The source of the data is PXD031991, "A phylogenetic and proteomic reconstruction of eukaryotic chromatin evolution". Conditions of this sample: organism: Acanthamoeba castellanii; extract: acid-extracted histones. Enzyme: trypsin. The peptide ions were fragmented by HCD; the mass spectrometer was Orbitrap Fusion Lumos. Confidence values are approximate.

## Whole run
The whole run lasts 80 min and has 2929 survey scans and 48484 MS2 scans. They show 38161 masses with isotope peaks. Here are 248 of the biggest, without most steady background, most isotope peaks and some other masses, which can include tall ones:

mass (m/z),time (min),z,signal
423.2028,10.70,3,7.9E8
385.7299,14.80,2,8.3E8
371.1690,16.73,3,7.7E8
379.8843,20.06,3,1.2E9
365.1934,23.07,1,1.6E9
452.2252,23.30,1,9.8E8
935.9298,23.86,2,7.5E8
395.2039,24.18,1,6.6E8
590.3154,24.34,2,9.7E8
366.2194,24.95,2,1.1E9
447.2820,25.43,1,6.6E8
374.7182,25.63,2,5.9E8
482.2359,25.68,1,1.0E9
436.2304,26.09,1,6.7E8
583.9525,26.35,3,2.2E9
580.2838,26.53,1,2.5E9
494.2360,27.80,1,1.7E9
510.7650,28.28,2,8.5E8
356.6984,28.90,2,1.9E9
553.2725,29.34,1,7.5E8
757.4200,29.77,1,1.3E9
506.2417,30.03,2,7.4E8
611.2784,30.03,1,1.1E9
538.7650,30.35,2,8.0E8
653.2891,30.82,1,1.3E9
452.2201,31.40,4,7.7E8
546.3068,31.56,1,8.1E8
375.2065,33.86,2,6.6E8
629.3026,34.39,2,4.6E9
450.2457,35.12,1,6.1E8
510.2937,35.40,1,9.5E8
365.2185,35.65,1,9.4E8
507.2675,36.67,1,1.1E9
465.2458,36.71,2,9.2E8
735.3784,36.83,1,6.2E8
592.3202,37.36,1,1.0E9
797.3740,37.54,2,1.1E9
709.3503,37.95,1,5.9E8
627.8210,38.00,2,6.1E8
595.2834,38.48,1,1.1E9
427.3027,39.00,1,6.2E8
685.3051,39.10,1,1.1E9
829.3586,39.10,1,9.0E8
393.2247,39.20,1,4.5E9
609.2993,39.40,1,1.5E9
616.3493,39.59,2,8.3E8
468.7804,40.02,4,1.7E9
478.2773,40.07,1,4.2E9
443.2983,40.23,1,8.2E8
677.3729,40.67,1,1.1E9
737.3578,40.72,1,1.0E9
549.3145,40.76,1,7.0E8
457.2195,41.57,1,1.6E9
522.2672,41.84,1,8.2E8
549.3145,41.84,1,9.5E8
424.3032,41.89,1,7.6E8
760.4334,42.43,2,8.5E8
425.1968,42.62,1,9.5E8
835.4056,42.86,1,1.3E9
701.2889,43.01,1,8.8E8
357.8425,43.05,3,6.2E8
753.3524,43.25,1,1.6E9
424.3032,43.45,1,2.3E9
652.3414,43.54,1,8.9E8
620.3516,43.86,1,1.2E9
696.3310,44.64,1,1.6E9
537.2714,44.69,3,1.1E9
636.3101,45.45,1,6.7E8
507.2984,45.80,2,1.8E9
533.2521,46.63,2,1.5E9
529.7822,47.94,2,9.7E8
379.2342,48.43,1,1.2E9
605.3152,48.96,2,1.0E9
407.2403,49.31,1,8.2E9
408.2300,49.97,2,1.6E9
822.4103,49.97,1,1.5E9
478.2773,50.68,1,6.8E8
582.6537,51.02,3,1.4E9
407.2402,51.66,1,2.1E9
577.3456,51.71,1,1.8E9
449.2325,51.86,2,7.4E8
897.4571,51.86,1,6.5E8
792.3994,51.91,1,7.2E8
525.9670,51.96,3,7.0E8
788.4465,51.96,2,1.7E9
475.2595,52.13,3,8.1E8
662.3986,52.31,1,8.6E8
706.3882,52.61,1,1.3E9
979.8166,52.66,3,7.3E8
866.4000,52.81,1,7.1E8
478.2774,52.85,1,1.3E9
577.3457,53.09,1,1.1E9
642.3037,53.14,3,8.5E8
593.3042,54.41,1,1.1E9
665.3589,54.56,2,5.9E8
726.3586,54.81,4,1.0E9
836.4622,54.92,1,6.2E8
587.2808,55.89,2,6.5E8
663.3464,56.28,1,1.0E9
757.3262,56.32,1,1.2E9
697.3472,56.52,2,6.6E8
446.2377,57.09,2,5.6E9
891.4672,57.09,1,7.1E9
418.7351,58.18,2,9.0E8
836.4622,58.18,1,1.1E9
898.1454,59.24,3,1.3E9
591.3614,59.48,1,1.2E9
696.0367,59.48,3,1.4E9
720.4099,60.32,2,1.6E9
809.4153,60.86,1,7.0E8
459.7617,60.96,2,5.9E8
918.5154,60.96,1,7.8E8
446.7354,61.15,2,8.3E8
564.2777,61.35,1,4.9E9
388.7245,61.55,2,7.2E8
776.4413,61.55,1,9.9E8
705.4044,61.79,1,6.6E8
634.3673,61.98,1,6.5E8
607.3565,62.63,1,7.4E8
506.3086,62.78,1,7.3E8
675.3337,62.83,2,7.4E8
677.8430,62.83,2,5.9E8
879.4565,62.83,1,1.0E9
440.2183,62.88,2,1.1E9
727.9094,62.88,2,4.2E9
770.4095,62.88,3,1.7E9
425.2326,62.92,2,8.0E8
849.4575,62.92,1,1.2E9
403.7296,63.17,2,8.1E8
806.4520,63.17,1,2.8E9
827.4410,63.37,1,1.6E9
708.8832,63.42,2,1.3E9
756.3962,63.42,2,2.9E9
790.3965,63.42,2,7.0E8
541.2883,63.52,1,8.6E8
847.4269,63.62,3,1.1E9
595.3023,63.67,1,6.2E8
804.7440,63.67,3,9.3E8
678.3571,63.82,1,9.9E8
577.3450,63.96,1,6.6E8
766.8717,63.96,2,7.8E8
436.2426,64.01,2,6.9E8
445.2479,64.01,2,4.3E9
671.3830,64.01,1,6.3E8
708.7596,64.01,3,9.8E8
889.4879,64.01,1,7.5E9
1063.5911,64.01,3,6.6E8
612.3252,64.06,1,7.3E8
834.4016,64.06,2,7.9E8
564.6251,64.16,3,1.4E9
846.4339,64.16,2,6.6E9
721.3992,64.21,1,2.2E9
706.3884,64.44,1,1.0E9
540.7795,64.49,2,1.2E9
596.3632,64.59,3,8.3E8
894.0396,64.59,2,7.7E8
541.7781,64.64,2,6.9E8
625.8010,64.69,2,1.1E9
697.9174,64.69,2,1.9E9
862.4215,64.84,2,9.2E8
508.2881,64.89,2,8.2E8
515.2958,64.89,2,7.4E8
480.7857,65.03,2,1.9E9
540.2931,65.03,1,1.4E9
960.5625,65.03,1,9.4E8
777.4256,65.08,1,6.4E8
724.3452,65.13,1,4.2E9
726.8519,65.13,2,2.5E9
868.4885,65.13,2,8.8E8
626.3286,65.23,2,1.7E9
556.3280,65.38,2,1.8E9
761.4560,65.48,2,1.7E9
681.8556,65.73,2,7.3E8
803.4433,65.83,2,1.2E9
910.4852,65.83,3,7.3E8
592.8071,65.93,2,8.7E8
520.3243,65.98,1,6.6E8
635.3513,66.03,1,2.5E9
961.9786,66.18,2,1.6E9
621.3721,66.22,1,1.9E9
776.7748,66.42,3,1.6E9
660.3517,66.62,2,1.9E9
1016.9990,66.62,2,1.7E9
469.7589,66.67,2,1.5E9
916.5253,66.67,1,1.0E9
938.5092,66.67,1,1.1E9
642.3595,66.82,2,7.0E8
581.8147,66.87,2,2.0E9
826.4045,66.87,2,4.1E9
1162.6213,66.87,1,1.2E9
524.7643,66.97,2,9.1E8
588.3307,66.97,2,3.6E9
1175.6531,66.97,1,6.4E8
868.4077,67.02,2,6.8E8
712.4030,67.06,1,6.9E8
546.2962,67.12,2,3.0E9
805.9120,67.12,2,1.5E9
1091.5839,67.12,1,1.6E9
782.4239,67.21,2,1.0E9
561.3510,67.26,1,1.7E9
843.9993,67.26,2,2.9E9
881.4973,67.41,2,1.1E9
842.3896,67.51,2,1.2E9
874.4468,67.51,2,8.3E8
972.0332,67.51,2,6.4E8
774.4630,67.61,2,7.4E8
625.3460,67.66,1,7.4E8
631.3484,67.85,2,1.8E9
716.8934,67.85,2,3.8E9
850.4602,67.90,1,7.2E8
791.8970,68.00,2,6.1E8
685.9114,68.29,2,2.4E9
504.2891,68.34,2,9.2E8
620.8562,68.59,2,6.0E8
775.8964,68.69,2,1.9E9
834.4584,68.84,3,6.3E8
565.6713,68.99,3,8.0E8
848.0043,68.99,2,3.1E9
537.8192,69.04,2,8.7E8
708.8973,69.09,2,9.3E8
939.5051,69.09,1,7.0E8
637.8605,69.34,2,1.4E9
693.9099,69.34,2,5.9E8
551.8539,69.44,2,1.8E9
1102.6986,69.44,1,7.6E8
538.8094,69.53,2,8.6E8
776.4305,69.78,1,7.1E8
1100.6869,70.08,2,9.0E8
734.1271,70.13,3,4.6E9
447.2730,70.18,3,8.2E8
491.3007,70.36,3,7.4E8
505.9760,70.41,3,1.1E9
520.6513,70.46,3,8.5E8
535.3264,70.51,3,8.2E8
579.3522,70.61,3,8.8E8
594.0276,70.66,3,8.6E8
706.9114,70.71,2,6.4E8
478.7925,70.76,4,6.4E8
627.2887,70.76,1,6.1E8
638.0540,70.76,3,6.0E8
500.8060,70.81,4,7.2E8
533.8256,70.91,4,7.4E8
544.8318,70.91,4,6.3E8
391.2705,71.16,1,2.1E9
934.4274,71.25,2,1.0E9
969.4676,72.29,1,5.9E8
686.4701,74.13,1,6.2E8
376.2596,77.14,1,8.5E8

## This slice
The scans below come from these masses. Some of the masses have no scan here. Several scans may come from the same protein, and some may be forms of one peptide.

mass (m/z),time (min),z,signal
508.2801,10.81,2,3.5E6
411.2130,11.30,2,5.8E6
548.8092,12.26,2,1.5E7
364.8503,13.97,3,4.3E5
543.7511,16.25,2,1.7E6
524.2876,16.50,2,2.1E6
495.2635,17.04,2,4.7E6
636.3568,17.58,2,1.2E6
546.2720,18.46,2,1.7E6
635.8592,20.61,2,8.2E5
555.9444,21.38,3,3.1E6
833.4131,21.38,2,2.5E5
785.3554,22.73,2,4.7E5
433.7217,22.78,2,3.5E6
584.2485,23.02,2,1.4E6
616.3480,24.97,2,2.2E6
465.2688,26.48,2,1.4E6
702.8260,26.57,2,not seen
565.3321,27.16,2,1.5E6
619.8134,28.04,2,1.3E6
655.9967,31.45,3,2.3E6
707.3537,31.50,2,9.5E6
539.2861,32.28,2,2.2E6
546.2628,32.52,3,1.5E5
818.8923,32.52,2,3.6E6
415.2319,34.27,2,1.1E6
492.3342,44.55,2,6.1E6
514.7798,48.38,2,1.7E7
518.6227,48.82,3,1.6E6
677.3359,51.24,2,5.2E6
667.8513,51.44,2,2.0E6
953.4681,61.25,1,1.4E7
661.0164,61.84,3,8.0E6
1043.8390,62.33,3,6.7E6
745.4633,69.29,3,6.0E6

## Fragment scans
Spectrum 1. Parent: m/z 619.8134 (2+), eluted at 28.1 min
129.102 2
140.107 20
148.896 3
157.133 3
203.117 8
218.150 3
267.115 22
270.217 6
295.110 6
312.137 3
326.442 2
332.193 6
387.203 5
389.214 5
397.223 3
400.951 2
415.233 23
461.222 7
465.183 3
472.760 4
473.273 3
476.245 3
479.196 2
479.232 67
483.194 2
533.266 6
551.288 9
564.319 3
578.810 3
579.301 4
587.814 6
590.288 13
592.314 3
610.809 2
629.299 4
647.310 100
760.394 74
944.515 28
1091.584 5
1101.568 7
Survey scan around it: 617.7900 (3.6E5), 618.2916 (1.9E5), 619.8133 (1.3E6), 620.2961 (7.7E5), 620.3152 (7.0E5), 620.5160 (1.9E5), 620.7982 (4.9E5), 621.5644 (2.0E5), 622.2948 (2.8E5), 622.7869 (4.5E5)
Likeliest peptide: M(+15.99)FK(+56.03)IGGGSGGGAK
Certainty: fairly high
Source protein: DUF5679 domain-containing protein (NVIE_005420, A0A060HME1, Nitrososphaera viennensis)
Identified fragments: 647.310 (y_9); 760.394 (y_10); 479.232 (b_3); 944.515 (y_11); 415.233 (b_3-CH4SO); 267.115 (a_2); 590.288 (y_8); 461.222 (b_3-H2O); 533.266 (y_7); 295.110 (b_2); 587.814 (parent-CH4SO²⁺); 332.193 (y_4); 389.214 (y_5); 1091.584 (y_12); 629.299 (y_9-H2O); 472.760 (y_11²⁺); 218.150 (y_2); 564.319 (a_4); 592.314 (b_4); 476.245 (y_6); 129.102 (y_1-H2O); 610.809 (parent-H2O²⁺)

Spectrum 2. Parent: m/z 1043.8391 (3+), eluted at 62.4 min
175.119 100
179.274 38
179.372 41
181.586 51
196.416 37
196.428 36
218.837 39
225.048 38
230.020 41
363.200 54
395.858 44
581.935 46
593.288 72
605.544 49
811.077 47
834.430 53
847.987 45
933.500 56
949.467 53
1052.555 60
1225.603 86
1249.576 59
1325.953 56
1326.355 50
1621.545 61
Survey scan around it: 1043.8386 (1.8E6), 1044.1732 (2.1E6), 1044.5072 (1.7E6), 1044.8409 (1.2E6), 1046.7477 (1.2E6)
Likeliest peptide: GSGGFGGSYGPK(+56.03)PVETGK(+56.03)EYEVQITETSR
Certainty: very low
Source protein: Deoxyribonuclease/rho motif related TRAM protein (NVIE_026250, A0A060HK34, Nitrososphaera viennensis), if the peptide is right
Identified fragments: 175.119 (y_1); 1225.603 (y_10); 593.288 (y_5); 933.500 (y_8); 363.200 (y_3); 834.430 (y_7)

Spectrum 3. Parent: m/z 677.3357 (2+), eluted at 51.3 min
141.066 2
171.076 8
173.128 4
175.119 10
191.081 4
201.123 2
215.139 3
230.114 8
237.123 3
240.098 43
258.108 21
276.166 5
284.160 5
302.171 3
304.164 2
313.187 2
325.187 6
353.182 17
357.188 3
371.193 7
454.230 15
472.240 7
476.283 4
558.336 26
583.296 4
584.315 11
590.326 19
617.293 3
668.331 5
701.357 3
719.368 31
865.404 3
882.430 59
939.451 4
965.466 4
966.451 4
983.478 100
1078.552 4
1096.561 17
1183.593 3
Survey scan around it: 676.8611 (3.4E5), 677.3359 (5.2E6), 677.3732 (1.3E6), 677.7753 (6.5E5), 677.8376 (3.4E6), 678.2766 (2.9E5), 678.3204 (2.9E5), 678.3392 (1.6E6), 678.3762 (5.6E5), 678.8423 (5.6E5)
Likeliest peptide: (+42.01)-GASLTYENSLTR
Certainty: high
Source protein: Putative cytochrome b/b6 (petB, A0A060HMP2, Nitrososphaera viennensis)
Identified fragments: 983.478 (y_8); 882.430 (y_7); 240.098 (b_3-H2O); 719.368 (y_6); 258.108 (b_3); 590.326 (y_5); 353.182 (b_4-H2O); 1096.561 (y_9); 454.230 (b_5-H2O); 175.119 (y_1); 230.114 (a_3); 171.076 (b_2); 472.240 (b_5); 371.193 (b_4); 668.331 (parent-H2O²⁺); 276.166 (y_2); 284.160 (internal SLT-H2O); 965.466 (y_8-H2O); 1078.552 (y_9-H2O); 173.128 (internal SL-CO); 476.283 (y_4); 966.451 (y_8-NH3); 583.296 (y_10-H2O²⁺); 302.171 (internal SLT); 617.293 (b_6-H2O); 215.139 (internal LT); 865.404 (y_7-NH3); 1183.593 (y_10); 701.357 (y_6-H2O); 201.123 (internal SL)

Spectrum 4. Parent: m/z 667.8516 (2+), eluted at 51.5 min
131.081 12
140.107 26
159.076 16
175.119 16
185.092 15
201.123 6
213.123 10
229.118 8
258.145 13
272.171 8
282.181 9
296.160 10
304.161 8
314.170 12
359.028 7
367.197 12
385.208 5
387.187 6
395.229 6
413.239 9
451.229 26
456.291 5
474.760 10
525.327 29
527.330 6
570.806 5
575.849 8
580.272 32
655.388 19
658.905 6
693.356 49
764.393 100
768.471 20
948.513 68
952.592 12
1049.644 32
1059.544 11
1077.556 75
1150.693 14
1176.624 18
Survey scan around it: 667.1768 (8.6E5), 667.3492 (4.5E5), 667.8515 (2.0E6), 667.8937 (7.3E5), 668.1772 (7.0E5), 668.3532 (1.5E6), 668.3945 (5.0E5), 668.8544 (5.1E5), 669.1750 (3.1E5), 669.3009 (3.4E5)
Likeliest peptide: SAVEK(+56.03)ALEFER
Certainty: fairly high
Source protein: Putative ferritin, Dps family protein (dps5, A0A060HW00, Nitrososphaera viennensis)
Identified fragments: 764.393 (y_6); 1077.556 (y_8); 948.513 (y_7); 693.356 (y_5); 580.272 (y_4); 451.229 (y_3); 1176.624 (y_9); 175.119 (y_1); 159.076 (b_2); 258.145 (b_3); 367.197 (internal EK(+56.03)A-H2O); 131.081 (a_2); 314.170 (internal EK(+56.03)); 1059.544 (y_8-H2O); 296.160 (internal EK(+56.03)-H2O); 474.760 (y_7²⁺); 413.239 (internal VEK(+56.03)); 229.118 (internal VE); 304.161 (y_2); 395.229 (internal VEK(+56.03)-H2O); 387.187 (b_4); 201.123 (internal VE-CO); 385.208 (internal EK(+56.03)A)

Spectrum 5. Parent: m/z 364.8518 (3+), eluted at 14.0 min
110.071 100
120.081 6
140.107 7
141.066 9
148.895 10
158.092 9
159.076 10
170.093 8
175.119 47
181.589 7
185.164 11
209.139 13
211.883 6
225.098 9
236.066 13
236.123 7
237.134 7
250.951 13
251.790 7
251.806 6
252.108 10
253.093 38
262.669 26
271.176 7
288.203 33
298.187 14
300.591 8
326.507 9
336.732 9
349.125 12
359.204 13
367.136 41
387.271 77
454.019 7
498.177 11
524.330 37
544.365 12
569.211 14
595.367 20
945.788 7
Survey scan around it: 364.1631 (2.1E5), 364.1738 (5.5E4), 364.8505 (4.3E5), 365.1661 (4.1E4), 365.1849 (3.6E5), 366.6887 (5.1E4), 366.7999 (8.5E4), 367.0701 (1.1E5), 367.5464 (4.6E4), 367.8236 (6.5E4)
Likeliest peptide: DHNMAHVLR
Certainty: high
Source protein: Copper-containing nitrite reductase (nirK, A0A060HKX3, Nitrososphaera viennensis)
Identified fragments: 110.071 (H immonium); 387.271 (y_3); 175.119 (y_1); 367.136 (b_3); 253.093 (b_2); 524.330 (y_4); 288.203 (y_2); 262.669 (y_4²⁺); 595.367 (y_5); 569.211 (b_5); 298.187 (y_5²⁺); 209.139 (internal HV-CO); 349.125 (b_3-H2O); 498.177 (b_4); 252.108 (internal HN); 158.092 (y_1-NH3); 326.507 (y_8³⁺); 225.098 (a_2); 271.176 (y_2-NH3); 237.134 (internal HV)

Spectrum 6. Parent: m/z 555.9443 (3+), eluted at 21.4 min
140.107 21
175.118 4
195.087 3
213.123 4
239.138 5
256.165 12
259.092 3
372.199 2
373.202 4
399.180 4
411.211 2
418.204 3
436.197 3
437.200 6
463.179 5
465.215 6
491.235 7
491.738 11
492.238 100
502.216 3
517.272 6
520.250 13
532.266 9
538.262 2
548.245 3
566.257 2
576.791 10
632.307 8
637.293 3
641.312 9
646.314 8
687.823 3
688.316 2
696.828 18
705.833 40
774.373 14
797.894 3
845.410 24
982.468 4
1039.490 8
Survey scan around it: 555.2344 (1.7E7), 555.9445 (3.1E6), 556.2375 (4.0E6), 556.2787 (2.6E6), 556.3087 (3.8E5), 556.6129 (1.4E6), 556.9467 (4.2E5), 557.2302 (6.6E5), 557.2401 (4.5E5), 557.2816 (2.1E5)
Likeliest peptide: AK(+56.03)EELGHAQEVNER
Certainty: fairly high
Source protein: Putative ferritin, Dps family protein (dps5, A0A060HW00, Nitrososphaera viennensis)
Identified fragments: 705.833 (y_12²⁺); 845.410 (y_7); 696.828 (y_12-H2O²⁺); 774.373 (y_6); 520.250 (y_9²⁺); 256.165 (b_2); 491.738 (y_8²⁺); 576.791 (y_10²⁺); 641.312 (y_11²⁺); 532.266 (y_13³⁺); 1039.490 (y_9); 632.307 (y_11-H2O²⁺); 646.314 (y_5); 517.272 (y_4); 239.138 (b_2-NH3); 175.118 (y_1); 982.468 (y_8); 797.894 (y_13²⁺); 418.204 (y_3); 259.092 (internal EE); 195.087 (internal GH); 411.211 (b_7²⁺)

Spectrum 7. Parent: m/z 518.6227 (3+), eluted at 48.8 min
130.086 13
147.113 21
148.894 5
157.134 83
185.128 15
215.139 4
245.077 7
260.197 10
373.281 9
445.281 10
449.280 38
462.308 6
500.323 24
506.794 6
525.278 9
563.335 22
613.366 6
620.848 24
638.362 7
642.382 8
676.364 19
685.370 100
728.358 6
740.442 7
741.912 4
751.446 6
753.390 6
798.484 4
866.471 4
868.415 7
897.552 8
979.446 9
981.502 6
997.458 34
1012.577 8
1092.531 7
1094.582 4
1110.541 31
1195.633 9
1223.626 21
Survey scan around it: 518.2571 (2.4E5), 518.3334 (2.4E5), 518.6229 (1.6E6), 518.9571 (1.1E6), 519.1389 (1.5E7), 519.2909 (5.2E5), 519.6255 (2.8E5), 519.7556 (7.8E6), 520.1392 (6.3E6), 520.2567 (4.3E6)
Likeliest peptide: AIEDLDVRPGDIIK
Certainty: high
Source protein: DNA-directed RNA polymerase subunit Rpo5 (rpoH, A0A060HJY2, Nitrososphaera viennensis)
Identified fragments: 685.370 (y_12²⁺); 157.134 (a_2); 449.280 (y_8²⁺); 620.848 (y_11²⁺); 563.335 (y_10²⁺); 147.113 (y_1); 676.364 (y_12-H2O²⁺); 185.128 (b_2); 130.086 (y_1-NH3); 260.197 (y_2); 373.281 (y_3); 897.552 (y_8); 642.382 (y_6); 1012.577 (y_9); 245.077 (internal ED); 506.794 (y_9²⁺); 741.912 (y_13²⁺); 798.484 (y_7)

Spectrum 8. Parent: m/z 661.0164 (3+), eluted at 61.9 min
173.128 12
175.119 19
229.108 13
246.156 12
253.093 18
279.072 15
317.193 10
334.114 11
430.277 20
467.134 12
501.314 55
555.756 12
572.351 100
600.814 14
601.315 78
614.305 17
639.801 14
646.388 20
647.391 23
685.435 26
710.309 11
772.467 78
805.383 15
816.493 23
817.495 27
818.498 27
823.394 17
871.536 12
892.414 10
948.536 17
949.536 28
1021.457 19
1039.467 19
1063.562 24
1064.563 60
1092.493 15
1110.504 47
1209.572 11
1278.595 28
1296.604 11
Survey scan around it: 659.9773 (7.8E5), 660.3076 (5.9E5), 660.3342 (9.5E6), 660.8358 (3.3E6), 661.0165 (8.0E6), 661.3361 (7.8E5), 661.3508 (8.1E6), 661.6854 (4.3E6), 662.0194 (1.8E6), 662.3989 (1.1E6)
Likeliest peptide: ESGGLHEISEAVSIAAIAAR
Certainty: high
Source protein: Methyl-accepting transducer domain-containing protein (NVIE_028690, A0A060HKV1, Nitrososphaera viennensis)
Identified fragments: 572.351 (y_6); 772.467 (y_8); 501.314 (y_5); 1110.504 (b_11); 1278.595 (b_13-H2O); 685.435 (y_7); 430.277 (y_4); 1039.467 (b_10); 175.119 (y_1); 1021.457 (b_10-H2O); 823.394 (b_8); 805.383 (b_8-H2O); 1092.493 (b_11-H2O); 639.801 (b_13-H2O²⁺); 246.156 (y_2); 555.756 (b_11²⁺); 871.536 (y_9); 1209.572 (b_12); 710.309 (b_7); 1296.604 (b_13); 317.193 (y_3); 892.414 (b_9-H2O)

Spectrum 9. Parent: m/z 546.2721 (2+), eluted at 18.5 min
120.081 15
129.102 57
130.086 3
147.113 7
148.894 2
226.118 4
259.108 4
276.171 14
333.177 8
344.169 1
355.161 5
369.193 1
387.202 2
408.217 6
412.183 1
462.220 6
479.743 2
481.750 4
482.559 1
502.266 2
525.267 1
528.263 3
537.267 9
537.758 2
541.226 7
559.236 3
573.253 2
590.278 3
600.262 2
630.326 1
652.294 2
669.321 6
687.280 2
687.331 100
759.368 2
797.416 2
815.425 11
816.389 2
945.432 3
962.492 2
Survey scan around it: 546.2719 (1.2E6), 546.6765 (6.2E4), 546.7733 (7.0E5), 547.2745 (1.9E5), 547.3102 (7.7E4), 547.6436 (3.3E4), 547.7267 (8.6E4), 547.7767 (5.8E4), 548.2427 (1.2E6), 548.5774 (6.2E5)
Likeliest peptide: (+42.01)-SFKPQEGEK
Certainty: high
Source protein: GRAM domain-containing protein (NVIE_1383, A0A060HQZ5, Nitrososphaera viennensis)
Identified fragments: 687.331 (y_6); 129.102 (y_1-H2O); 120.081 (F immonium); 276.171 (internal FK); 815.425 (y_7); 537.267 (parent-H2O²⁺); 333.177 (y_3); 147.113 (y_1); 541.226 (internal PQEGE); 408.217 (y_7²⁺); 669.321 (y_6-H2O); 462.220 (y_4); 355.161 (internal PQE); 481.750 (y_8²⁺); 259.108 (b_2-H2O); 226.118 (internal PQ); 130.086 (y_1-NH3); 590.278 (y_5); 945.432 (b_8); 962.492 (y_8); 573.253 (y_5-NH3); 816.389 (b_7); 797.416 (y_7-H2O); 387.202 (b_3-H2O); 759.368 (b_6); 537.758 (parent-NH3²⁺); 502.266 (b_4); 344.169 (y_6²⁺); 630.326 (b_5); 412.183 (internal PQEG)

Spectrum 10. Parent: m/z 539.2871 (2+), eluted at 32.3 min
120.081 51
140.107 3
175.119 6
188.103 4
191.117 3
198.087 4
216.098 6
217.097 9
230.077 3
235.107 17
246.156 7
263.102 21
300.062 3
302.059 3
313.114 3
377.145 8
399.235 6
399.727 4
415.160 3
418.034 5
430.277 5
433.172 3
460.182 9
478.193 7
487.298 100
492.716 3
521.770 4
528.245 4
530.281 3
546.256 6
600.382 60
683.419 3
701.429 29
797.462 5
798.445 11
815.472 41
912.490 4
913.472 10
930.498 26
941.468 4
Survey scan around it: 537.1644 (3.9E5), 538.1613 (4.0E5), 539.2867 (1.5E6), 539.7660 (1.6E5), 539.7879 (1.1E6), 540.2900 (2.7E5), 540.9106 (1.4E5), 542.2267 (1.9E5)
Likeliest peptide: FDNTLGK(+56.03)AR
Certainty: fairly high
Source protein: Roadblock/LAMTOR2 domain-containing protein (NVIE_023410, A0A060HN49, Nitrososphaera viennensis)
Identified fragments: 487.298 (y_4); 600.382 (y_5); 120.081 (F immonium); 815.472 (y_7); 701.429 (y_6); 930.498 (y_8); 263.102 (b_2); 235.107 (a_2); 798.445 (y_7-NH3); 913.472 (y_8-NH3); 460.182 (b_4-H2O); 377.145 (b_3); 246.156 (y_2); 478.193 (b_4); 175.119 (y_1); 216.098 (internal NT); 399.235 (y_7-H2O²⁺); 797.462 (y_7-H2O); 430.277 (y_3); 399.727 (y_7-NH3²⁺); 188.103 (internal NT-CO); 198.087 (internal NT-H2O); 912.490 (y_8-H2O); 683.419 (y_6-H2O); 530.281 (parent-H2O²⁺); 230.077 (internal DN)

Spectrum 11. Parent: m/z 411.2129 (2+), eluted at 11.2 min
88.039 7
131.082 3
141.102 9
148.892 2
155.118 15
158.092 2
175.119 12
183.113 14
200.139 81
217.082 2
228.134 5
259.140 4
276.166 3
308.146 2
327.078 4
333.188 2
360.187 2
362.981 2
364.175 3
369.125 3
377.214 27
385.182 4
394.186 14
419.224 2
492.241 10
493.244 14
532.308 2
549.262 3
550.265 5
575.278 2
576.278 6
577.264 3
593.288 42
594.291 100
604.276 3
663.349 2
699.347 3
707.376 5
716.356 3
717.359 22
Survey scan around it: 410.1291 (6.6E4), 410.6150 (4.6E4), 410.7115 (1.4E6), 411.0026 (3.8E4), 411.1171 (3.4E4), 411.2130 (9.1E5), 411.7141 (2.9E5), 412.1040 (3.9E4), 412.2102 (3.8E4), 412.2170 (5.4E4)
Likeliest peptide: NITDTTR with an M+1 precursor
Certainty: high
Source protein: Uncharacterized protein (NVIE_019190, A0A060HSN4, Nitrososphaera viennensis)
Identified fragments: 594.291 (y_5 isotope); 200.139 (a_2); 593.288 (y_5); 377.214 (y_3); 175.119 (y_1); 492.241 (y_4); 88.039 (D immonium); 576.278 (y_5-H2O isotope); 228.134 (b_2); 259.140 (y_2-NH3); 276.166 (y_2); 360.187 (y_3-NH3); 158.092 (y_1-NH3); 575.278 (y_5-H2O); 217.082 (internal TD)

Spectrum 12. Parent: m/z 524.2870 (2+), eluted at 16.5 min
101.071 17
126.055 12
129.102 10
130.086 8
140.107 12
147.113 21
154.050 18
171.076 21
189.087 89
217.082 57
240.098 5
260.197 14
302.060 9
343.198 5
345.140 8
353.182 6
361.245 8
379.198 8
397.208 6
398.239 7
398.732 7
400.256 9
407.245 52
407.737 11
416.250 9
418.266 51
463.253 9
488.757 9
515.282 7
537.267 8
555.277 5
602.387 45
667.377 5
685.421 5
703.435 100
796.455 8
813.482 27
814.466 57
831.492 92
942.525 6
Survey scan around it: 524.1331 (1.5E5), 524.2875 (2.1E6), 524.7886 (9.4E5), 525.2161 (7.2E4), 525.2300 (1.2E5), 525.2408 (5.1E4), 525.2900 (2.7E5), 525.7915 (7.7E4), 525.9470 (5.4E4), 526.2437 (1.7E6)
Likeliest peptide: SEQTK(+56.03)GTLK
Certainty: fairly high
Source protein: Large ribosomal subunit protein uL29 (rpl29p, A0A060HNA6, Nitrososphaera viennensis)
Identified fragments: 703.435 (y_6); 831.492 (y_7); 189.087 (a_2); 217.082 (b_2); 814.466 (y_7-NH3); 407.245 (y_7-H2O²⁺); 418.266 (y_4); 602.387 (y_5); 813.482 (y_7-H2O); 147.113 (y_1); 101.071 (Q immonium); 260.197 (y_2); 407.737 (y_7-NH3²⁺); 129.102 (y_1-H2O); 416.250 (y_7²⁺); 400.256 (y_4-H2O); 361.245 (y_3); 130.086 (y_1-NH3); 345.140 (b_3); 515.282 (parent-H2O²⁺); 942.525 (y_8-H2O); 685.421 (y_6-H2O); 343.198 (internal TK(+56.03)G)

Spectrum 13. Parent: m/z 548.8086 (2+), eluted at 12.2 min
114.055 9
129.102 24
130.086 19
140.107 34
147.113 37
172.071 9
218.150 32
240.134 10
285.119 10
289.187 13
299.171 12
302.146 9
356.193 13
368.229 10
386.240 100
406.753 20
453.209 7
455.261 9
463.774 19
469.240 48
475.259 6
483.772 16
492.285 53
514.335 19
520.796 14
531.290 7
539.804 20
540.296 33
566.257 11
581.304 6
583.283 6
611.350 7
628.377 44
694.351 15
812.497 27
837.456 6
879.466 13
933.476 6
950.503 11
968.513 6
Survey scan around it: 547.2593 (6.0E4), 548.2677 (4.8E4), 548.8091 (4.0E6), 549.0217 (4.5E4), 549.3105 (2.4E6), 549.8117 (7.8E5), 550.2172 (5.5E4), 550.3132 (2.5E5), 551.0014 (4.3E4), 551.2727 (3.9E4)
Likeliest peptide: no reliable match

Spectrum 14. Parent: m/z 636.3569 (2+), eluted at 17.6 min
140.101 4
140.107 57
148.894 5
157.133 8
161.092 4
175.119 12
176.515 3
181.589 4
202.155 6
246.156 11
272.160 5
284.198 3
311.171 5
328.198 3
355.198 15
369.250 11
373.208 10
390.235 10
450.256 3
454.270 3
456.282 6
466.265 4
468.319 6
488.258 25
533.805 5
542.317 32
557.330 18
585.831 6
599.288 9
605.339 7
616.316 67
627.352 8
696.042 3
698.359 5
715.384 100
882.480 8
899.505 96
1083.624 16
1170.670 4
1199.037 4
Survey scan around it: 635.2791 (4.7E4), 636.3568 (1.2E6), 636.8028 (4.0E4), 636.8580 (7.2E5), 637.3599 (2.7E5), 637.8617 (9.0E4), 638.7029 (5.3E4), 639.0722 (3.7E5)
Likeliest peptide: TSK(+56.03)K(+56.03)VQNQAR
Certainty: fairly high
Source protein: Uncharacterized protein (NVIE_019190, A0A060HSN4, Nitrososphaera viennensis)
Identified fragments: 715.384 (y_6); 899.505 (y_7); 616.316 (y_5); 542.317 (y_8²⁺); 488.258 (y_4); 557.330 (b_4); 1083.624 (y_8); 355.198 (b_3-H2O); 175.119 (y_1); 246.156 (y_2); 369.250 (internal K(+56.03)K(+56.03)); 373.208 (b_3); 599.288 (y_5-NH3); 627.352 (parent-H2O²⁺); 882.480 (y_7-NH3); 585.831 (y_9²⁺); 468.319 (internal K(+56.03)K(+56.03)V); 456.282 (internal SK(+56.03)K(+56.03)); 533.805 (y_8-NH3²⁺); 272.160 (internal SK(+56.03)); 698.359 (y_6-NH3); 161.092 (a_2); 284.198 (internal K(+56.03)V); 450.256 (y_7²⁺)

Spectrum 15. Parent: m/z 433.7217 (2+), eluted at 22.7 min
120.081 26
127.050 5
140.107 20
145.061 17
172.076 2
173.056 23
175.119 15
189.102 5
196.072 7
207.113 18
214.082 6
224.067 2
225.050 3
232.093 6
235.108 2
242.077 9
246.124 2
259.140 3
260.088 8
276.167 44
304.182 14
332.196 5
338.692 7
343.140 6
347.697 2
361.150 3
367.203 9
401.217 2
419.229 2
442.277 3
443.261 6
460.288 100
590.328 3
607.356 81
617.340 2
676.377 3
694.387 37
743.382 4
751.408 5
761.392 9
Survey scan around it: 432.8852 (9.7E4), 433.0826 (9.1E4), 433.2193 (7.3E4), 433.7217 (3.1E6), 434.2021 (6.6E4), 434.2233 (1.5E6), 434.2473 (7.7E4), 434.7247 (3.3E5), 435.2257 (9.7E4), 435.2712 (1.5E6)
Likeliest peptide: DGSFK(+56.03)TR
Certainty: fairly high
Source protein: Copper-containing nitrite reductase (nirK, A0A060HKX3, Nitrososphaera viennensis)
Identified fragments: 460.288 (y_3); 607.356 (y_4); 276.167 (y_2); 694.387 (y_5); 120.081 (F immonium); 173.056 (b_2); 207.113 (internal SF-CO); 145.061 (a_2); 175.119 (y_1); 304.182 (y_4²⁺); 242.077 (b_3-H2O); 367.203 (y_6-H2O²⁺); 260.088 (b_3); 338.692 (y_5-H2O²⁺); 232.093 (a_3); 443.261 (y_3-NH3); 332.196 (internal FK(+56.03)); 751.408 (y_6); 442.277 (y_3-H2O); 259.140 (y_2-NH3); 676.377 (y_5-H2O); 590.328 (y_4-NH3); 235.108 (internal SF); 347.697 (y_5²⁺); 401.217 (internal SFK(+56.03)-H2O); 419.229 (internal SFK(+56.03))

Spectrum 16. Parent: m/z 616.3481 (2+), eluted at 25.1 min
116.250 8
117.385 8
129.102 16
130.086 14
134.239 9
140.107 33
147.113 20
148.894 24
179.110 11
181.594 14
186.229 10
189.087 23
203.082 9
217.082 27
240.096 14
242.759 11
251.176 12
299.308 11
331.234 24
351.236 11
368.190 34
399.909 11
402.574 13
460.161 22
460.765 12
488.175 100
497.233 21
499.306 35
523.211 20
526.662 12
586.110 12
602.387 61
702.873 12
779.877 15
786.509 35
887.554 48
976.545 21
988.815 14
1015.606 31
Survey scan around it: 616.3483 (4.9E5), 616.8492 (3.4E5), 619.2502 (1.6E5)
Against scan 12, the neutral mass is about 184.12 Da heavier. Recurring here: that scan's b_2 and y_1. Moved by the same mass: that scan's y_4 to 602.387 (y_5 here), y_5 to 786.509 (y_6 here), y_6 to 887.554 (y_7 here), y_7 to 1015.606 (y_8 here).
Likeliest peptide: SEQTK(+56.03)GTLK(+56.03)K
Certainty: fairly high
Source protein: Large ribosomal subunit protein uL29 (rpl29p, A0A060HNA6, Nitrososphaera viennensis)
Identified fragments: 602.387 (y_5); 887.554 (y_7); 786.509 (y_6); 499.306 (y_8-H2O²⁺); 1015.606 (y_8); 217.082 (b_2); 331.234 (y_2); 189.087 (a_2); 147.113 (y_1); 129.102 (y_1-H2O); 130.086 (y_1-NH3)

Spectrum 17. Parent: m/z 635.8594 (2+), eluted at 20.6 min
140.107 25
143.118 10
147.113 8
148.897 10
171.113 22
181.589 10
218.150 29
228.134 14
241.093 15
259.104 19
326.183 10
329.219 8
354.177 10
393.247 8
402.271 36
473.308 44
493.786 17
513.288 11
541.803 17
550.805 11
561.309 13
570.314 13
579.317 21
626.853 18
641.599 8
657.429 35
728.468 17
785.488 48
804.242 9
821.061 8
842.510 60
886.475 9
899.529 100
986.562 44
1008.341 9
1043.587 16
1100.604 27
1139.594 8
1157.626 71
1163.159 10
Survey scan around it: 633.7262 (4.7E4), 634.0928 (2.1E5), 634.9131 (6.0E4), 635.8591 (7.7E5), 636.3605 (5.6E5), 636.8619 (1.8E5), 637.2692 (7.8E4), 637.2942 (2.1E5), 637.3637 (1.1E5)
Likeliest peptide: IGGGSGGGAK(+56.03)AK(+56.03)AK
Certainty: fairly high
Source protein: DUF5679 domain-containing protein (NVIE_005420, A0A060HME1, Nitrososphaera viennensis)
Identified fragments: 899.529 (y_9); 1157.626 (y_13); 842.510 (y_8); 785.488 (y_7); 473.308 (y_4); 986.562 (y_10); 402.271 (y_3); 657.429 (y_5); 218.150 (y_2); 1100.604 (y_12); 171.113 (b_2); 579.317 (y_13²⁺); 259.104 (internal GGGS); 626.853 (parent-H2O²⁺); 541.803 (y_12-H2O²⁺); 493.786 (y_10²⁺); 728.468 (y_6); 1043.587 (y_11); 228.134 (b_3); 570.314 (y_13-H2O²⁺); 550.805 (y_12²⁺); 513.288 (y_11-H2O²⁺); 143.118 (a_2); 354.177 (b_5-H2O); 393.247 (y_7²⁺); 147.113 (y_1)

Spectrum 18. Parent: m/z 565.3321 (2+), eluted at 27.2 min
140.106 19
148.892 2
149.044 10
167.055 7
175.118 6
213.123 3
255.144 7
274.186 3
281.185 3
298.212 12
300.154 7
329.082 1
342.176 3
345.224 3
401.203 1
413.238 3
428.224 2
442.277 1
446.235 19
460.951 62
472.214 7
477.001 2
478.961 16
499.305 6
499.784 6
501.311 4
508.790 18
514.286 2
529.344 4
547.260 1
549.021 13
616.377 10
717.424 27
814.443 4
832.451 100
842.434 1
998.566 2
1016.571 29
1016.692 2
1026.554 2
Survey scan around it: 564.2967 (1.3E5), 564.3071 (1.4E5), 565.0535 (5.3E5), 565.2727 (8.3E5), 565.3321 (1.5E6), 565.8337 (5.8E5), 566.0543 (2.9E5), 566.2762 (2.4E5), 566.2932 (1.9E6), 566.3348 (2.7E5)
Likeliest peptide: IK(+56.03)DTSK(+56.03)AVR
Certainty: fairly high
Source protein: Uncharacterized protein (NVIE_019190, A0A060HSN4, Nitrososphaera viennensis)
Identified fragments: 832.451 (y_7); 1016.571 (y_8); 717.424 (y_6); 508.790 (y_8²⁺); 298.212 (b_2); 616.377 (y_5); 300.154 (internal K(+56.03)D); 499.784 (y_8-H2O²⁺); 175.118 (y_1); 814.443 (y_7-H2O); 529.344 (y_4); 281.185 (b_2-NH3); 413.238 (b_3); 345.224 (y_3); 274.186 (y_2); 998.566 (y_8-H2O); 514.286 (b_4); 401.203 (internal K(+56.03)DT)

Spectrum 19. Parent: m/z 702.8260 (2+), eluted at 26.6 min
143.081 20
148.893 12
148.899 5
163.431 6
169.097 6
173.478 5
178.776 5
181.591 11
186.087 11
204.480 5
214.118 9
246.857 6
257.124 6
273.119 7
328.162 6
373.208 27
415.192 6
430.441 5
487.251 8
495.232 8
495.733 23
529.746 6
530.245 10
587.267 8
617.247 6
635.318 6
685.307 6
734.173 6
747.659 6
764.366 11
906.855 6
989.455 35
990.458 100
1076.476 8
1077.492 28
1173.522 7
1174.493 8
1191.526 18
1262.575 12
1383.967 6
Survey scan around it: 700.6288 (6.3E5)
Likeliest peptide: AAANSPEEFNPEK with an M+1 precursor
Certainty: high
Source protein: Uncharacterized protein (NVIE_019190, A0A060HSN4, Nitrososphaera viennensis)
Identified fragments: 990.458 (y_8 isotope); 989.455 (y_8); 373.208 (y_3); 495.733 (y_8²⁺ isotope); 143.081 (b_2); 530.245 (y_9-H2O²⁺ isotope); 214.118 (b_3); 495.232 (y_8²⁺); 487.251 (y_4); 273.119 (internal ANS); 328.162 (b_4); 257.124 (internal AAN); 415.192 (b_5); 529.746 (y_9-H2O²⁺)

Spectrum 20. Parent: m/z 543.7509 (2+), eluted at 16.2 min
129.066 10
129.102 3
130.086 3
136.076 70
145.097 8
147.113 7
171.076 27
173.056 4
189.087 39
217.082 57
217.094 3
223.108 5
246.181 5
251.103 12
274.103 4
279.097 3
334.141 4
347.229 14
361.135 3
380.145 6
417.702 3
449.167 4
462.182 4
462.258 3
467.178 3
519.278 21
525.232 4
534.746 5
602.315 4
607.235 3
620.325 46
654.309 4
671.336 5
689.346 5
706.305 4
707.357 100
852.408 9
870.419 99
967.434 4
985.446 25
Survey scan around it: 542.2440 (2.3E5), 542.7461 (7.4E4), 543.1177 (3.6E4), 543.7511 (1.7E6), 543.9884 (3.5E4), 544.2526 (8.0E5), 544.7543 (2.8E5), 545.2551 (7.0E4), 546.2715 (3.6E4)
Likeliest peptide: TDYSTGDTVK
Certainty: high
Source protein: PEFG-CTERM sorting domain-containing protein (NVIE_013530, A0A060HPV9, Nitrososphaera viennensis)
Identified fragments: 707.357 (y_7); 870.419 (y_8); 136.076 (Y immonium); 217.082 (b_2); 620.325 (y_6); 189.087 (a_2); 985.446 (y_9); 519.278 (y_5); 347.229 (y_3); 251.103 (internal YS); 852.408 (y_8-H2O); 147.113 (y_1); 380.145 (b_3); 689.346 (y_7-H2O); 223.108 (internal YS-CO); 246.181 (y_2); 534.746 (parent-H2O²⁺); 967.434 (y_9-H2O); 173.056 (internal GD); 274.103 (internal TGD); 449.167 (b_4-H2O); 602.315 (y_6-H2O); 130.086 (y_1-NH3); 361.135 (internal STGD); 607.235 (b_6-H2O); 279.097 (internal DY); 467.178 (b_4); 462.258 (y_4); 129.102 (y_1-H2O)

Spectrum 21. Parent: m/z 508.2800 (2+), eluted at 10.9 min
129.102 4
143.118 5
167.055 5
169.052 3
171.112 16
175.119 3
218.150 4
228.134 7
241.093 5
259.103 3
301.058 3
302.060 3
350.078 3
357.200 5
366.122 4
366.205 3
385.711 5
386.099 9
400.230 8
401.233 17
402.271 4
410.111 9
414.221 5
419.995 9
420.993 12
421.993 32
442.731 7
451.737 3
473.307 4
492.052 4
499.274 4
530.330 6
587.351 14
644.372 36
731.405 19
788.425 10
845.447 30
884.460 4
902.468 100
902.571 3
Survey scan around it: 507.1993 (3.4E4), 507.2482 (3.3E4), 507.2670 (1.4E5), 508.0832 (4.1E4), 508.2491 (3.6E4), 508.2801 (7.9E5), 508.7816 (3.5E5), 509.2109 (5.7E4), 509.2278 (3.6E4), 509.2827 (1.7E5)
Against scan 17, this peptide measures about 255.16 Da lighter. Recurring here: scan 17's b_2, b_3, y_2, y_3 and y_4. Moved by the same mass, divided by the ion's charge: that scan's y_7 to 530.330 (y_5 here), y_8 to 587.351 (y_6 here), y_9 to 644.372 (y_7 here), y_10 to 731.405 (y_8 here), y_10²⁺ to 366.205 (y_8²⁺ here).
Likeliest peptide: IGGGSGGGAK(+56.03)AK
Certainty: fairly high
Source protein: DUF5679 domain-containing protein (NVIE_005420, A0A060HME1, Nitrososphaera viennensis)
Identified fragments: 902.468 (y_11); 644.372 (y_7); 845.447 (y_10); 731.405 (y_8); 171.112 (b_2); 587.351 (y_6); 788.425 (y_9); 442.731 (y_11-H2O²⁺); 228.134 (b_3); 530.330 (y_5); 357.200 (y_8-H2O²⁺); 414.221 (y_10-H2O²⁺); 385.711 (y_9-H2O²⁺); 143.118 (a_2); 402.271 (y_3); 884.460 (y_11-H2O); 218.150 (y_2); 499.274 (parent-H2O²⁺); 129.102 (y_1-H2O); 473.307 (y_4); 366.205 (y_8²⁺); 451.737 (y_11²⁺); 259.103 (internal GGGS)

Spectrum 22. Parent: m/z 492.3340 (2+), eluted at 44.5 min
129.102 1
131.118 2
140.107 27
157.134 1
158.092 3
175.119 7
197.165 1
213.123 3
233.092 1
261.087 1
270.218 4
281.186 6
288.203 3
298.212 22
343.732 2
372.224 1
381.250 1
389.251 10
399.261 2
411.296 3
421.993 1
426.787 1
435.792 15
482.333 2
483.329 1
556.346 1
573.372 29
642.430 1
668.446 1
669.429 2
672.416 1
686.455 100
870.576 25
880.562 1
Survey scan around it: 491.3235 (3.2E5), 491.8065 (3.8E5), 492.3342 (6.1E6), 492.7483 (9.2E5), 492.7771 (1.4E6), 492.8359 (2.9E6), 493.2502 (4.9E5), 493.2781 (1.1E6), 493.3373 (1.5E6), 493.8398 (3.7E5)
Likeliest peptide: LK(+56.03)LK(+56.03)TLR
Certainty: fairly high
Source protein: Large ribosomal subunit protein uL29 (rpl29p, A0A060HNA6, Nitrososphaera viennensis)
Identified fragments: 686.455 (y_5); 573.372 (y_4); 870.576 (y_6); 298.212 (b_2); 435.792 (y_6²⁺); 389.251 (y_3); 175.119 (y_1); 281.186 (b_2-NH3); 270.218 (a_2); 411.296 (b_3); 288.203 (y_2); 158.092 (y_1-NH3); 399.261 (internal LK(+56.03)T); 482.333 (internal K(+56.03)LK(+56.03)); 343.732 (y_5²⁺); 669.429 (y_5-NH3); 668.446 (y_5-H2O); 483.329 (parent-H2O²⁺); 372.224 (y_3-NH3); 556.346 (y_4-NH3); 426.787 (y_6-H2O²⁺); 381.250 (internal LK(+56.03)T-H2O)

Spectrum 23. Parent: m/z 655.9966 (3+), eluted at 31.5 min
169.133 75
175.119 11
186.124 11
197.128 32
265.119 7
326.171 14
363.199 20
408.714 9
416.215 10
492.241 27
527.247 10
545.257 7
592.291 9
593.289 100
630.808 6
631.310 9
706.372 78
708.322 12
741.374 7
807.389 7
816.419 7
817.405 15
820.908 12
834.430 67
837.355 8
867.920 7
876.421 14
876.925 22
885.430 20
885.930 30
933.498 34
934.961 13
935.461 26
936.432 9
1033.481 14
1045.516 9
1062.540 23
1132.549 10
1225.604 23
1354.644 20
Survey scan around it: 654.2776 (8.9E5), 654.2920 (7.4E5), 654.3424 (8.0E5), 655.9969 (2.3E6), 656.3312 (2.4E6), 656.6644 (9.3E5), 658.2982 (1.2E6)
Likeliest peptide: PVETGKEYEVQITETSR
Certainty: high
Source protein: Deoxyribonuclease/rho motif related TRAM protein (NVIE_026250, A0A060HK34, Nitrososphaera viennensis)
Identified fragments: 593.289 (y_5); 706.372 (y_6); 169.133 (a_2); 834.430 (y_7); 933.498 (y_8); 197.128 (b_2); 885.930 (y_15²⁺ isotope); 492.241 (y_4); 935.461 (y_16²⁺ isotope); 1225.604 (y_10); 1062.540 (y_9); 876.925 (y_15-H2O²⁺ isotope); 1354.644 (y_11); 885.430 (y_15²⁺); 363.199 (y_3); 817.405 (y_7-NH3); 326.171 (b_3); 1033.481 (b_9); 876.421 (y_15-H2O²⁺); 934.961 (y_16²⁺); 820.908 (y_14²⁺); 186.124 (internal GK); 175.119 (y_1); 1132.549 (b_10); 416.215 (internal ETGK); 408.714 (y_7-H2O²⁺); 631.310 (b_11²⁺ isotope); 1045.516 (y_9-NH3); 816.419 (y_7-H2O); 741.374 (b_7); 630.808 (b_11²⁺)

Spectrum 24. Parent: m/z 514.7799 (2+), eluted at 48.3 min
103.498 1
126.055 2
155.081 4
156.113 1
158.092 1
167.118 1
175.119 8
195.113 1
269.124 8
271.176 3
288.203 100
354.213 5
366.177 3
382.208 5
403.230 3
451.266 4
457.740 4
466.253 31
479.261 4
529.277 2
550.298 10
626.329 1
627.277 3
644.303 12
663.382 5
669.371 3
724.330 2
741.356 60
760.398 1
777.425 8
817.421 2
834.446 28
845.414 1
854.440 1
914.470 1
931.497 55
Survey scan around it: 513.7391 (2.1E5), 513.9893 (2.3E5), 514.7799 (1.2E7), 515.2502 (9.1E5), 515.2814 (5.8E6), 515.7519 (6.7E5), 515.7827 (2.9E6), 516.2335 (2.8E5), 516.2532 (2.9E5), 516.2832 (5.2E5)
Likeliest peptide: PPGNIFDIR
Certainty: high
Source protein: Ammonia monooxygenase subunit B (amoB, A0A060HVN7, Nitrososphaera viennensis)
Identified fragments: 288.203 (y_2); 741.356 (b_7); 931.497 (y_8); 466.253 (y_8²⁺); 834.446 (y_7); 644.303 (internal PGNIFD); 550.298 (y_4); 175.119 (y_1); 269.124 (internal PGN); 777.425 (y_6); 663.382 (y_5); 382.208 (internal PGNI); 451.266 (a_5); 479.261 (b_5); 457.740 (y_8-NH3²⁺); 155.081 (internal PG); 271.176 (y_2-NH3); 403.230 (y_3); 366.177 (b_4); 724.330 (b_7-NH3); 817.421 (y_7-NH3); 529.277 (internal PGNIF); 195.113 (b_2); 167.118 (a_2); 158.092 (y_1-NH3); 914.470 (y_8-NH3); 626.329 (b_6); 760.398 (y_6-NH3); 854.440 (b_8)

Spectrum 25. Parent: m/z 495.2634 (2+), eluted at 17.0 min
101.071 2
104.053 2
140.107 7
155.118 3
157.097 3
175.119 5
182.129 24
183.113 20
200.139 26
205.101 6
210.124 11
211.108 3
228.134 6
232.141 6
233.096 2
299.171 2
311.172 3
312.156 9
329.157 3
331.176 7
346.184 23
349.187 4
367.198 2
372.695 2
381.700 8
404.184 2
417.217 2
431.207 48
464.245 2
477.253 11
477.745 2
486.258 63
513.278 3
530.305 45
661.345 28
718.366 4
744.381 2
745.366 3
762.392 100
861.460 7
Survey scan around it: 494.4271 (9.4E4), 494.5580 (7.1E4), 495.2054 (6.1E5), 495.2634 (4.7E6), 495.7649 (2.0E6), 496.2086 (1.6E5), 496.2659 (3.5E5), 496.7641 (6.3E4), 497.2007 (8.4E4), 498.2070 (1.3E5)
Likeliest peptide: QVTMK(+56.03)NGR
Certainty: fairly high
Source protein: DUF5679 domain-containing protein (NVIE_005420, A0A060HME1, Nitrososphaera viennensis)
Identified fragments: 762.392 (y_6); 486.258 (parent-H2O²⁺); 530.305 (y_4); 661.345 (y_5); 200.139 (a_2); 346.184 (y_3); 210.124 (b_2-H2O); 312.156 (b_3-NH3); 381.700 (y_6²⁺); 331.176 (y_5²⁺); 861.460 (y_7); 205.101 (internal TM-CO); 228.134 (b_2); 232.141 (y_2); 175.119 (y_1); 311.172 (b_3-H2O); 329.157 (y_3-NH3); 513.278 (y_4-NH3); 745.366 (y_6-NH3); 211.108 (b_2-NH3); 104.053 (M immonium); 372.695 (y_6-H2O²⁺); 417.217 (internal TMK(+56.03)); 299.171 (internal K(+56.03)N); 744.381 (y_6-H2O); 101.071 (a_1); 233.096 (internal TM)

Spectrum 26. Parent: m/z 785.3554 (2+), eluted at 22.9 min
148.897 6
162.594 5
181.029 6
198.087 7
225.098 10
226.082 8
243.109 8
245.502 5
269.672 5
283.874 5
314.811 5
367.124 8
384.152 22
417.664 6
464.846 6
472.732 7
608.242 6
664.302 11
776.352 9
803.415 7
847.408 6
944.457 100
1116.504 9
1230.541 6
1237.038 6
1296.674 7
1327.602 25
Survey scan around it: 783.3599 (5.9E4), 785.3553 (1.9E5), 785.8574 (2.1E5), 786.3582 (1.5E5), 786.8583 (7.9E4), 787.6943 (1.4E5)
Likeliest peptide: QNPNGDPGFENQPR
Certainty: fairly high
Source protein: Putative CPISPR-associated protein Cas7 (cas7-1, A0A060HS64, Nitrososphaera viennensis)
Identified fragments: 944.457 (y_8); 1327.602 (y_12); 384.152 (internal PNGD); 664.302 (y_12²⁺); 225.098 (b_2-H2O); 1116.504 (y_10); 776.352 (parent-H2O²⁺); 243.109 (b_2); 226.082 (b_2-NH3); 472.732 (y_8²⁺); 608.242 (b_6-H2O); 1230.541 (y_11); 847.408 (y_7)

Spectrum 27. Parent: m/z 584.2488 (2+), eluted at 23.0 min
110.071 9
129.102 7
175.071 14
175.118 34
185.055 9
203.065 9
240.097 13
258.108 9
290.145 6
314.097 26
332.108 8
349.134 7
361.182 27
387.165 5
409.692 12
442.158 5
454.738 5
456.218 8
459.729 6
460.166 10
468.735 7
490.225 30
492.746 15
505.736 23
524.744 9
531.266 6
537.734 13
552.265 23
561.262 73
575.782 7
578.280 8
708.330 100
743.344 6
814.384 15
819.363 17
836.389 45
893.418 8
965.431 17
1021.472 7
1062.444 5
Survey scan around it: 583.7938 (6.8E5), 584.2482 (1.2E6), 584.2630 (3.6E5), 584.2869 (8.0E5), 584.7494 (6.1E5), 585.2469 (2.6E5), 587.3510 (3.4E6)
Likeliest peptide: DSEQFAEADR
Certainty: high
Source protein: Chaperone protein DnaK (dnaK, A0A060HMF2, Nitrososphaera viennensis)
Identified fragments: 708.330 (y_6); 561.262 (y_5); 836.389 (y_7); 175.118 (y_1); 490.225 (y_4); 361.182 (y_3); 314.097 (b_3-H2O); 819.363 (y_7-NH3); 965.431 (y_8); 175.071 (a_2); 240.097 (internal EQ-H2O); 409.692 (y_7-H2O²⁺); 460.166 (b_4); 203.065 (b_2); 185.055 (b_2-H2O); 258.108 (internal EQ); 332.108 (b_3); 290.145 (y_2); 442.158 (b_4-H2O)

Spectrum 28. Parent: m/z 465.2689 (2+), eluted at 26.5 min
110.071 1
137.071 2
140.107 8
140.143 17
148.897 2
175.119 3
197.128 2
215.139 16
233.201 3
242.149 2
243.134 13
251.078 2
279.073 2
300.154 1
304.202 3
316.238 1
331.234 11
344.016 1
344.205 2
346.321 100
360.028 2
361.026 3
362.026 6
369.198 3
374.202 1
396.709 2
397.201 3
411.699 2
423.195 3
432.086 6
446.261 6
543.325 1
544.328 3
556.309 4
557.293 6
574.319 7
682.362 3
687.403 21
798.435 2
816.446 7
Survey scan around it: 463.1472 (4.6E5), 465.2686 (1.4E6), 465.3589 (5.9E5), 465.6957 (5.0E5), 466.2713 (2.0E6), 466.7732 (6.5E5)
Likeliest peptide: LEIQDK(+56.03)K
Certainty: low
Alternatives: LEIQDKK(+56.03) [very low]
The peaks do not settle the modification site.
Source protein: Putative ferritin, Dps family protein (dps5, A0A060HW00, Nitrososphaera viennensis)
Identified fragments under the best match: 687.403 (y_5); 215.139 (a_2); 243.134 (b_2); 331.234 (y_2); 816.446 (y_6); 574.319 (y_4); 446.261 (y_3); 557.293 (y_4-NH3); 556.309 (y_4-H2O); 798.435 (y_6-H2O); 344.205 (y_5²⁺)

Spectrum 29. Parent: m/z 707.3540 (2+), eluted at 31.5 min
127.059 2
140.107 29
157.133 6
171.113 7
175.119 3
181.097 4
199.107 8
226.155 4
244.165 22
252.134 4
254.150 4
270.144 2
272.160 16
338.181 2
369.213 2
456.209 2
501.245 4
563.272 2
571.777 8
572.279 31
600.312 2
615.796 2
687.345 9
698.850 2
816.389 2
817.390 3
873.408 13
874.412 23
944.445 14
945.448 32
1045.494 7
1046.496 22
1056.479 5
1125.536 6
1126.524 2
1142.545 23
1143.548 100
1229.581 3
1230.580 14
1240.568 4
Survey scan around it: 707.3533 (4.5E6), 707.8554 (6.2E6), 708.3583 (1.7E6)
Likeliest peptide: K(+56.03)SPTAGESVYYR
Certainty: fairly high
Source protein: DNA-directed RNA polymerase subunit Rpo5 (rpoH, A0A060HJY2, Nitrososphaera viennensis)
Identified fragments: 1142.545 (y_10); 244.165 (a_2); 272.160 (b_2); 944.445 (y_8); 873.408 (y_7); 687.345 (y_5); 571.777 (y_10²⁺); 1045.494 (y_9); 157.133 (a_1); 501.245 (y_3); 254.150 (b_2-H2O); 252.134 (internal PTA-H2O); 175.119 (y_1); 1229.581 (y_11); 816.389 (y_6); 338.181 (y_2); 456.209 (internal PTAGE); 600.312 (y_4); 369.213 (b_3); 270.144 (internal PTA)

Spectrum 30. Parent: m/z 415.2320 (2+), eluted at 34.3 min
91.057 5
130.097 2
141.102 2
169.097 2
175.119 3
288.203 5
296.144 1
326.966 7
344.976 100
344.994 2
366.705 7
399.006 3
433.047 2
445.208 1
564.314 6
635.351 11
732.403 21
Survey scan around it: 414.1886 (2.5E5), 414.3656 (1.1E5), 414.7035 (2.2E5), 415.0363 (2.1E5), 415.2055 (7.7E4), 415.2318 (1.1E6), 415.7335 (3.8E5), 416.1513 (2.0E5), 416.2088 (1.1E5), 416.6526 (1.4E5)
Likeliest peptide: PPAFELR
Certainty: high
Source protein: Heat-shock protein Hsp20 (hsp20-2, A0A060HG53, Nitrososphaera viennensis)
Identified fragments: 732.403 (y_6); 635.351 (y_5); 366.705 (y_6²⁺); 564.314 (y_4); 288.203 (y_2); 175.119 (y_1); 445.208 (internal PAFE)

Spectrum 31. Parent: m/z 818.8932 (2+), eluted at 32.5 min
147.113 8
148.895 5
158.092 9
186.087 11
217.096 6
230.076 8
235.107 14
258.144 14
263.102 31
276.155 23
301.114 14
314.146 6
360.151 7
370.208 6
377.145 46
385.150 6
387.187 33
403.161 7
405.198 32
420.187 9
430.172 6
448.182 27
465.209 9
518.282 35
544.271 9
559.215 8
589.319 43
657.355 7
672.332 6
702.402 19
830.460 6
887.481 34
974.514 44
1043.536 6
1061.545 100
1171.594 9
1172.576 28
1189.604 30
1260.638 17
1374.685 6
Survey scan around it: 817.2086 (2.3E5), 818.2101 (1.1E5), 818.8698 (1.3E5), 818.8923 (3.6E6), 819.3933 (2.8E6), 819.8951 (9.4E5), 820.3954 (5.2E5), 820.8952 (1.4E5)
Likeliest peptide: FDNAQSSGQIAIEEK
Certainty: high
Source protein: Uncharacterized protein (NVIE_021780, A0A060HLV5, Nitrososphaera viennensis)
Identified fragments: 1061.545 (y_10); 377.145 (b_3); 974.514 (y_9); 589.319 (y_5); 518.282 (y_4); 887.481 (y_8); 387.187 (y_3-H2O); 405.198 (y_3); 263.102 (b_2); 1189.604 (y_11); 1172.576 (y_11-NH3); 448.182 (b_4); 276.155 (y_2); 702.402 (y_6); 1260.638 (y_12); 258.144 (y_2-H2O); 235.107 (a_2); 301.114 (internal DNA); 186.087 (internal NA); 1171.594 (y_11-H2O); 420.187 (a_4); 158.092 (internal NA-CO); 559.215 (b_5-NH3); 147.113 (y_1); 230.076 (internal DN); 360.151 (internal QSSG); 314.146 (internal NAQ); 830.460 (y_7); 1043.536 (y_10-H2O); 430.172 (b_4-H2O); 370.208 (internal GQIA); 1374.685 (y_13)

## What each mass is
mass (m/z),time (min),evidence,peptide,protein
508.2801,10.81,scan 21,IGGGSGGGAK(+56.03)AK,DUF5679 domain-containing protein (A0A060HME1)
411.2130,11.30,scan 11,NITDTTR with an M+1 precursor,Uncharacterized protein (A0A060HSN4)
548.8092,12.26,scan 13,unlabelled,-
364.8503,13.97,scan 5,DHNMAHVLR,nirK
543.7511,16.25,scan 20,TDYSTGDTVK,PEFG-CTERM sorting domain-containing protein (A0A060HPV9)
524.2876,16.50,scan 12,SEQTK(+56.03)GTLK,rpl29p
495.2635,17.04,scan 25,QVTMK(+56.03)NGR,DUF5679 domain-containing protein (A0A060HME1)
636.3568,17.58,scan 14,TSK(+56.03)K(+56.03)VQNQAR,Uncharacterized protein (A0A060HSN4)
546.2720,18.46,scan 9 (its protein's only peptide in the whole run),(+42.01)-SFKPQEGEK,GRAM domain-containing protein (A0A060HQZ5) (rests on one peptide)
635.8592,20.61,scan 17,IGGGSGGGAK(+56.03)AK(+56.03)AK,DUF5679 domain-containing protein (A0A060HME1)
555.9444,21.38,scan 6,AK(+56.03)EELGHAQEVNER,dps5
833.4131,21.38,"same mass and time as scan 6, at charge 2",AK(+56.03)EELGHAQEVNER,dps5
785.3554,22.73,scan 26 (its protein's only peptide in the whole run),QNPNGDPGFENQPR,cas7-1 (rests on one peptide)
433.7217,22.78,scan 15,DGSFK(+56.03)TR,nirK
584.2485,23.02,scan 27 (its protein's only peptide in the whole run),DSEQFAEADR,dnaK (rests on one peptide)
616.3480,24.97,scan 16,SEQTK(+56.03)GTLK(+56.03)K,rpl29p
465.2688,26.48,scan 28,LEIQDK(+56.03)K (site uncertain),dps5
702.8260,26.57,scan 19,AAANSPEEFNPEK with an M+1 precursor,Uncharacterized protein (A0A060HSN4)
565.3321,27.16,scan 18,IK(+56.03)DTSK(+56.03)AVR,Uncharacterized protein (A0A060HSN4)
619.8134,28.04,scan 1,M(+15.99)FK(+56.03)IGGGSGGGAK,DUF5679 domain-containing protein (A0A060HME1)
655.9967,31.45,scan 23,PVETGKEYEVQITETSR,Deoxyribonuclease/rho motif related TRAM protein (A0A060HK34)
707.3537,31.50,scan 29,K(+56.03)SPTAGESVYYR,rpoH
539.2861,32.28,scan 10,FDNTLGK(+56.03)AR,Roadblock/LAMTOR2 domain-containing protein (A0A060HN49)
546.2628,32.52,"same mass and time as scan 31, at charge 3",FDNAQSSGQIAIEEK,Uncharacterized protein (A0A060HLV5)
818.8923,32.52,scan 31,FDNAQSSGQIAIEEK,Uncharacterized protein (A0A060HLV5)
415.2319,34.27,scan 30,PPAFELR,hsp20-2
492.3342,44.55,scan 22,LK(+56.03)LK(+56.03)TLR,rpl29p
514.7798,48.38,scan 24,PPGNIFDIR,amoB
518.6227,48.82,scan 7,AIEDLDVRPGDIIK,rpoH
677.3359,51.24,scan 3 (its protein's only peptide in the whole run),(+42.01)-GASLTYENSLTR,petB (rests on one peptide)
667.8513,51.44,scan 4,SAVEK(+56.03)ALEFER,dps5
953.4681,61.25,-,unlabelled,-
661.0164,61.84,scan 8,ESGGLHEISEAVSIAAIAAR,Methyl-accepting transducer domain-containing protein (A0A060HKV1)
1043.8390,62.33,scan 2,GSGGFGGSYGPK(+56.03)PVETGK(+56.03)EYEVQITETSR (only a guess),"Deoxyribonuclease/rho motif related TRAM protein (A0A060HK34), if the peptide is right"
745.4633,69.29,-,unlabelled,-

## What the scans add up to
- Scans 1, 17, 21 and 25: 4 peptides of DUF5679 domain-containing protein (NVIE_005420, A0A060HME1, Nitrososphaera viennensis). These scans cover residues 21-28 and 42-58 of its 74 residues.
- Scans 4, 6 and 28: 3 peptides of Putative ferritin, Dps family protein (dps5, A0A060HW00, Nitrososphaera viennensis). These scans cover residues 56-69, 103-113 and 158-164 of its 164 residues.
- Scans 5 and 15: 2 peptides of Copper-containing nitrite reductase (nirK, A0A060HKX3, Nitrososphaera viennensis). These scans cover residues 274-280 and 315-323 of its 380 residues.
- Scans 7 and 29: 2 peptides of DNA-directed RNA polymerase subunit Rpo5 (rpoH, A0A060HJY2, Nitrososphaera viennensis). These scans cover residues 49-62 and 66-77 of its 82 residues.
- Scans 11, 14, 18 and 19: 4 peptides of Uncharacterized protein (NVIE_019190, A0A060HSN4, Nitrososphaera viennensis). These scans cover residues 18-30, 42-50, 82-88 and 145-154 of its 185 residues.
- Scans 12, 16 and 22: 3 peptides of Large ribosomal subunit protein uL29 (rpl29p, A0A060HNA6, Nitrososphaera viennensis). These scans cover residues 4-10 and 33-42 of its 69 residues.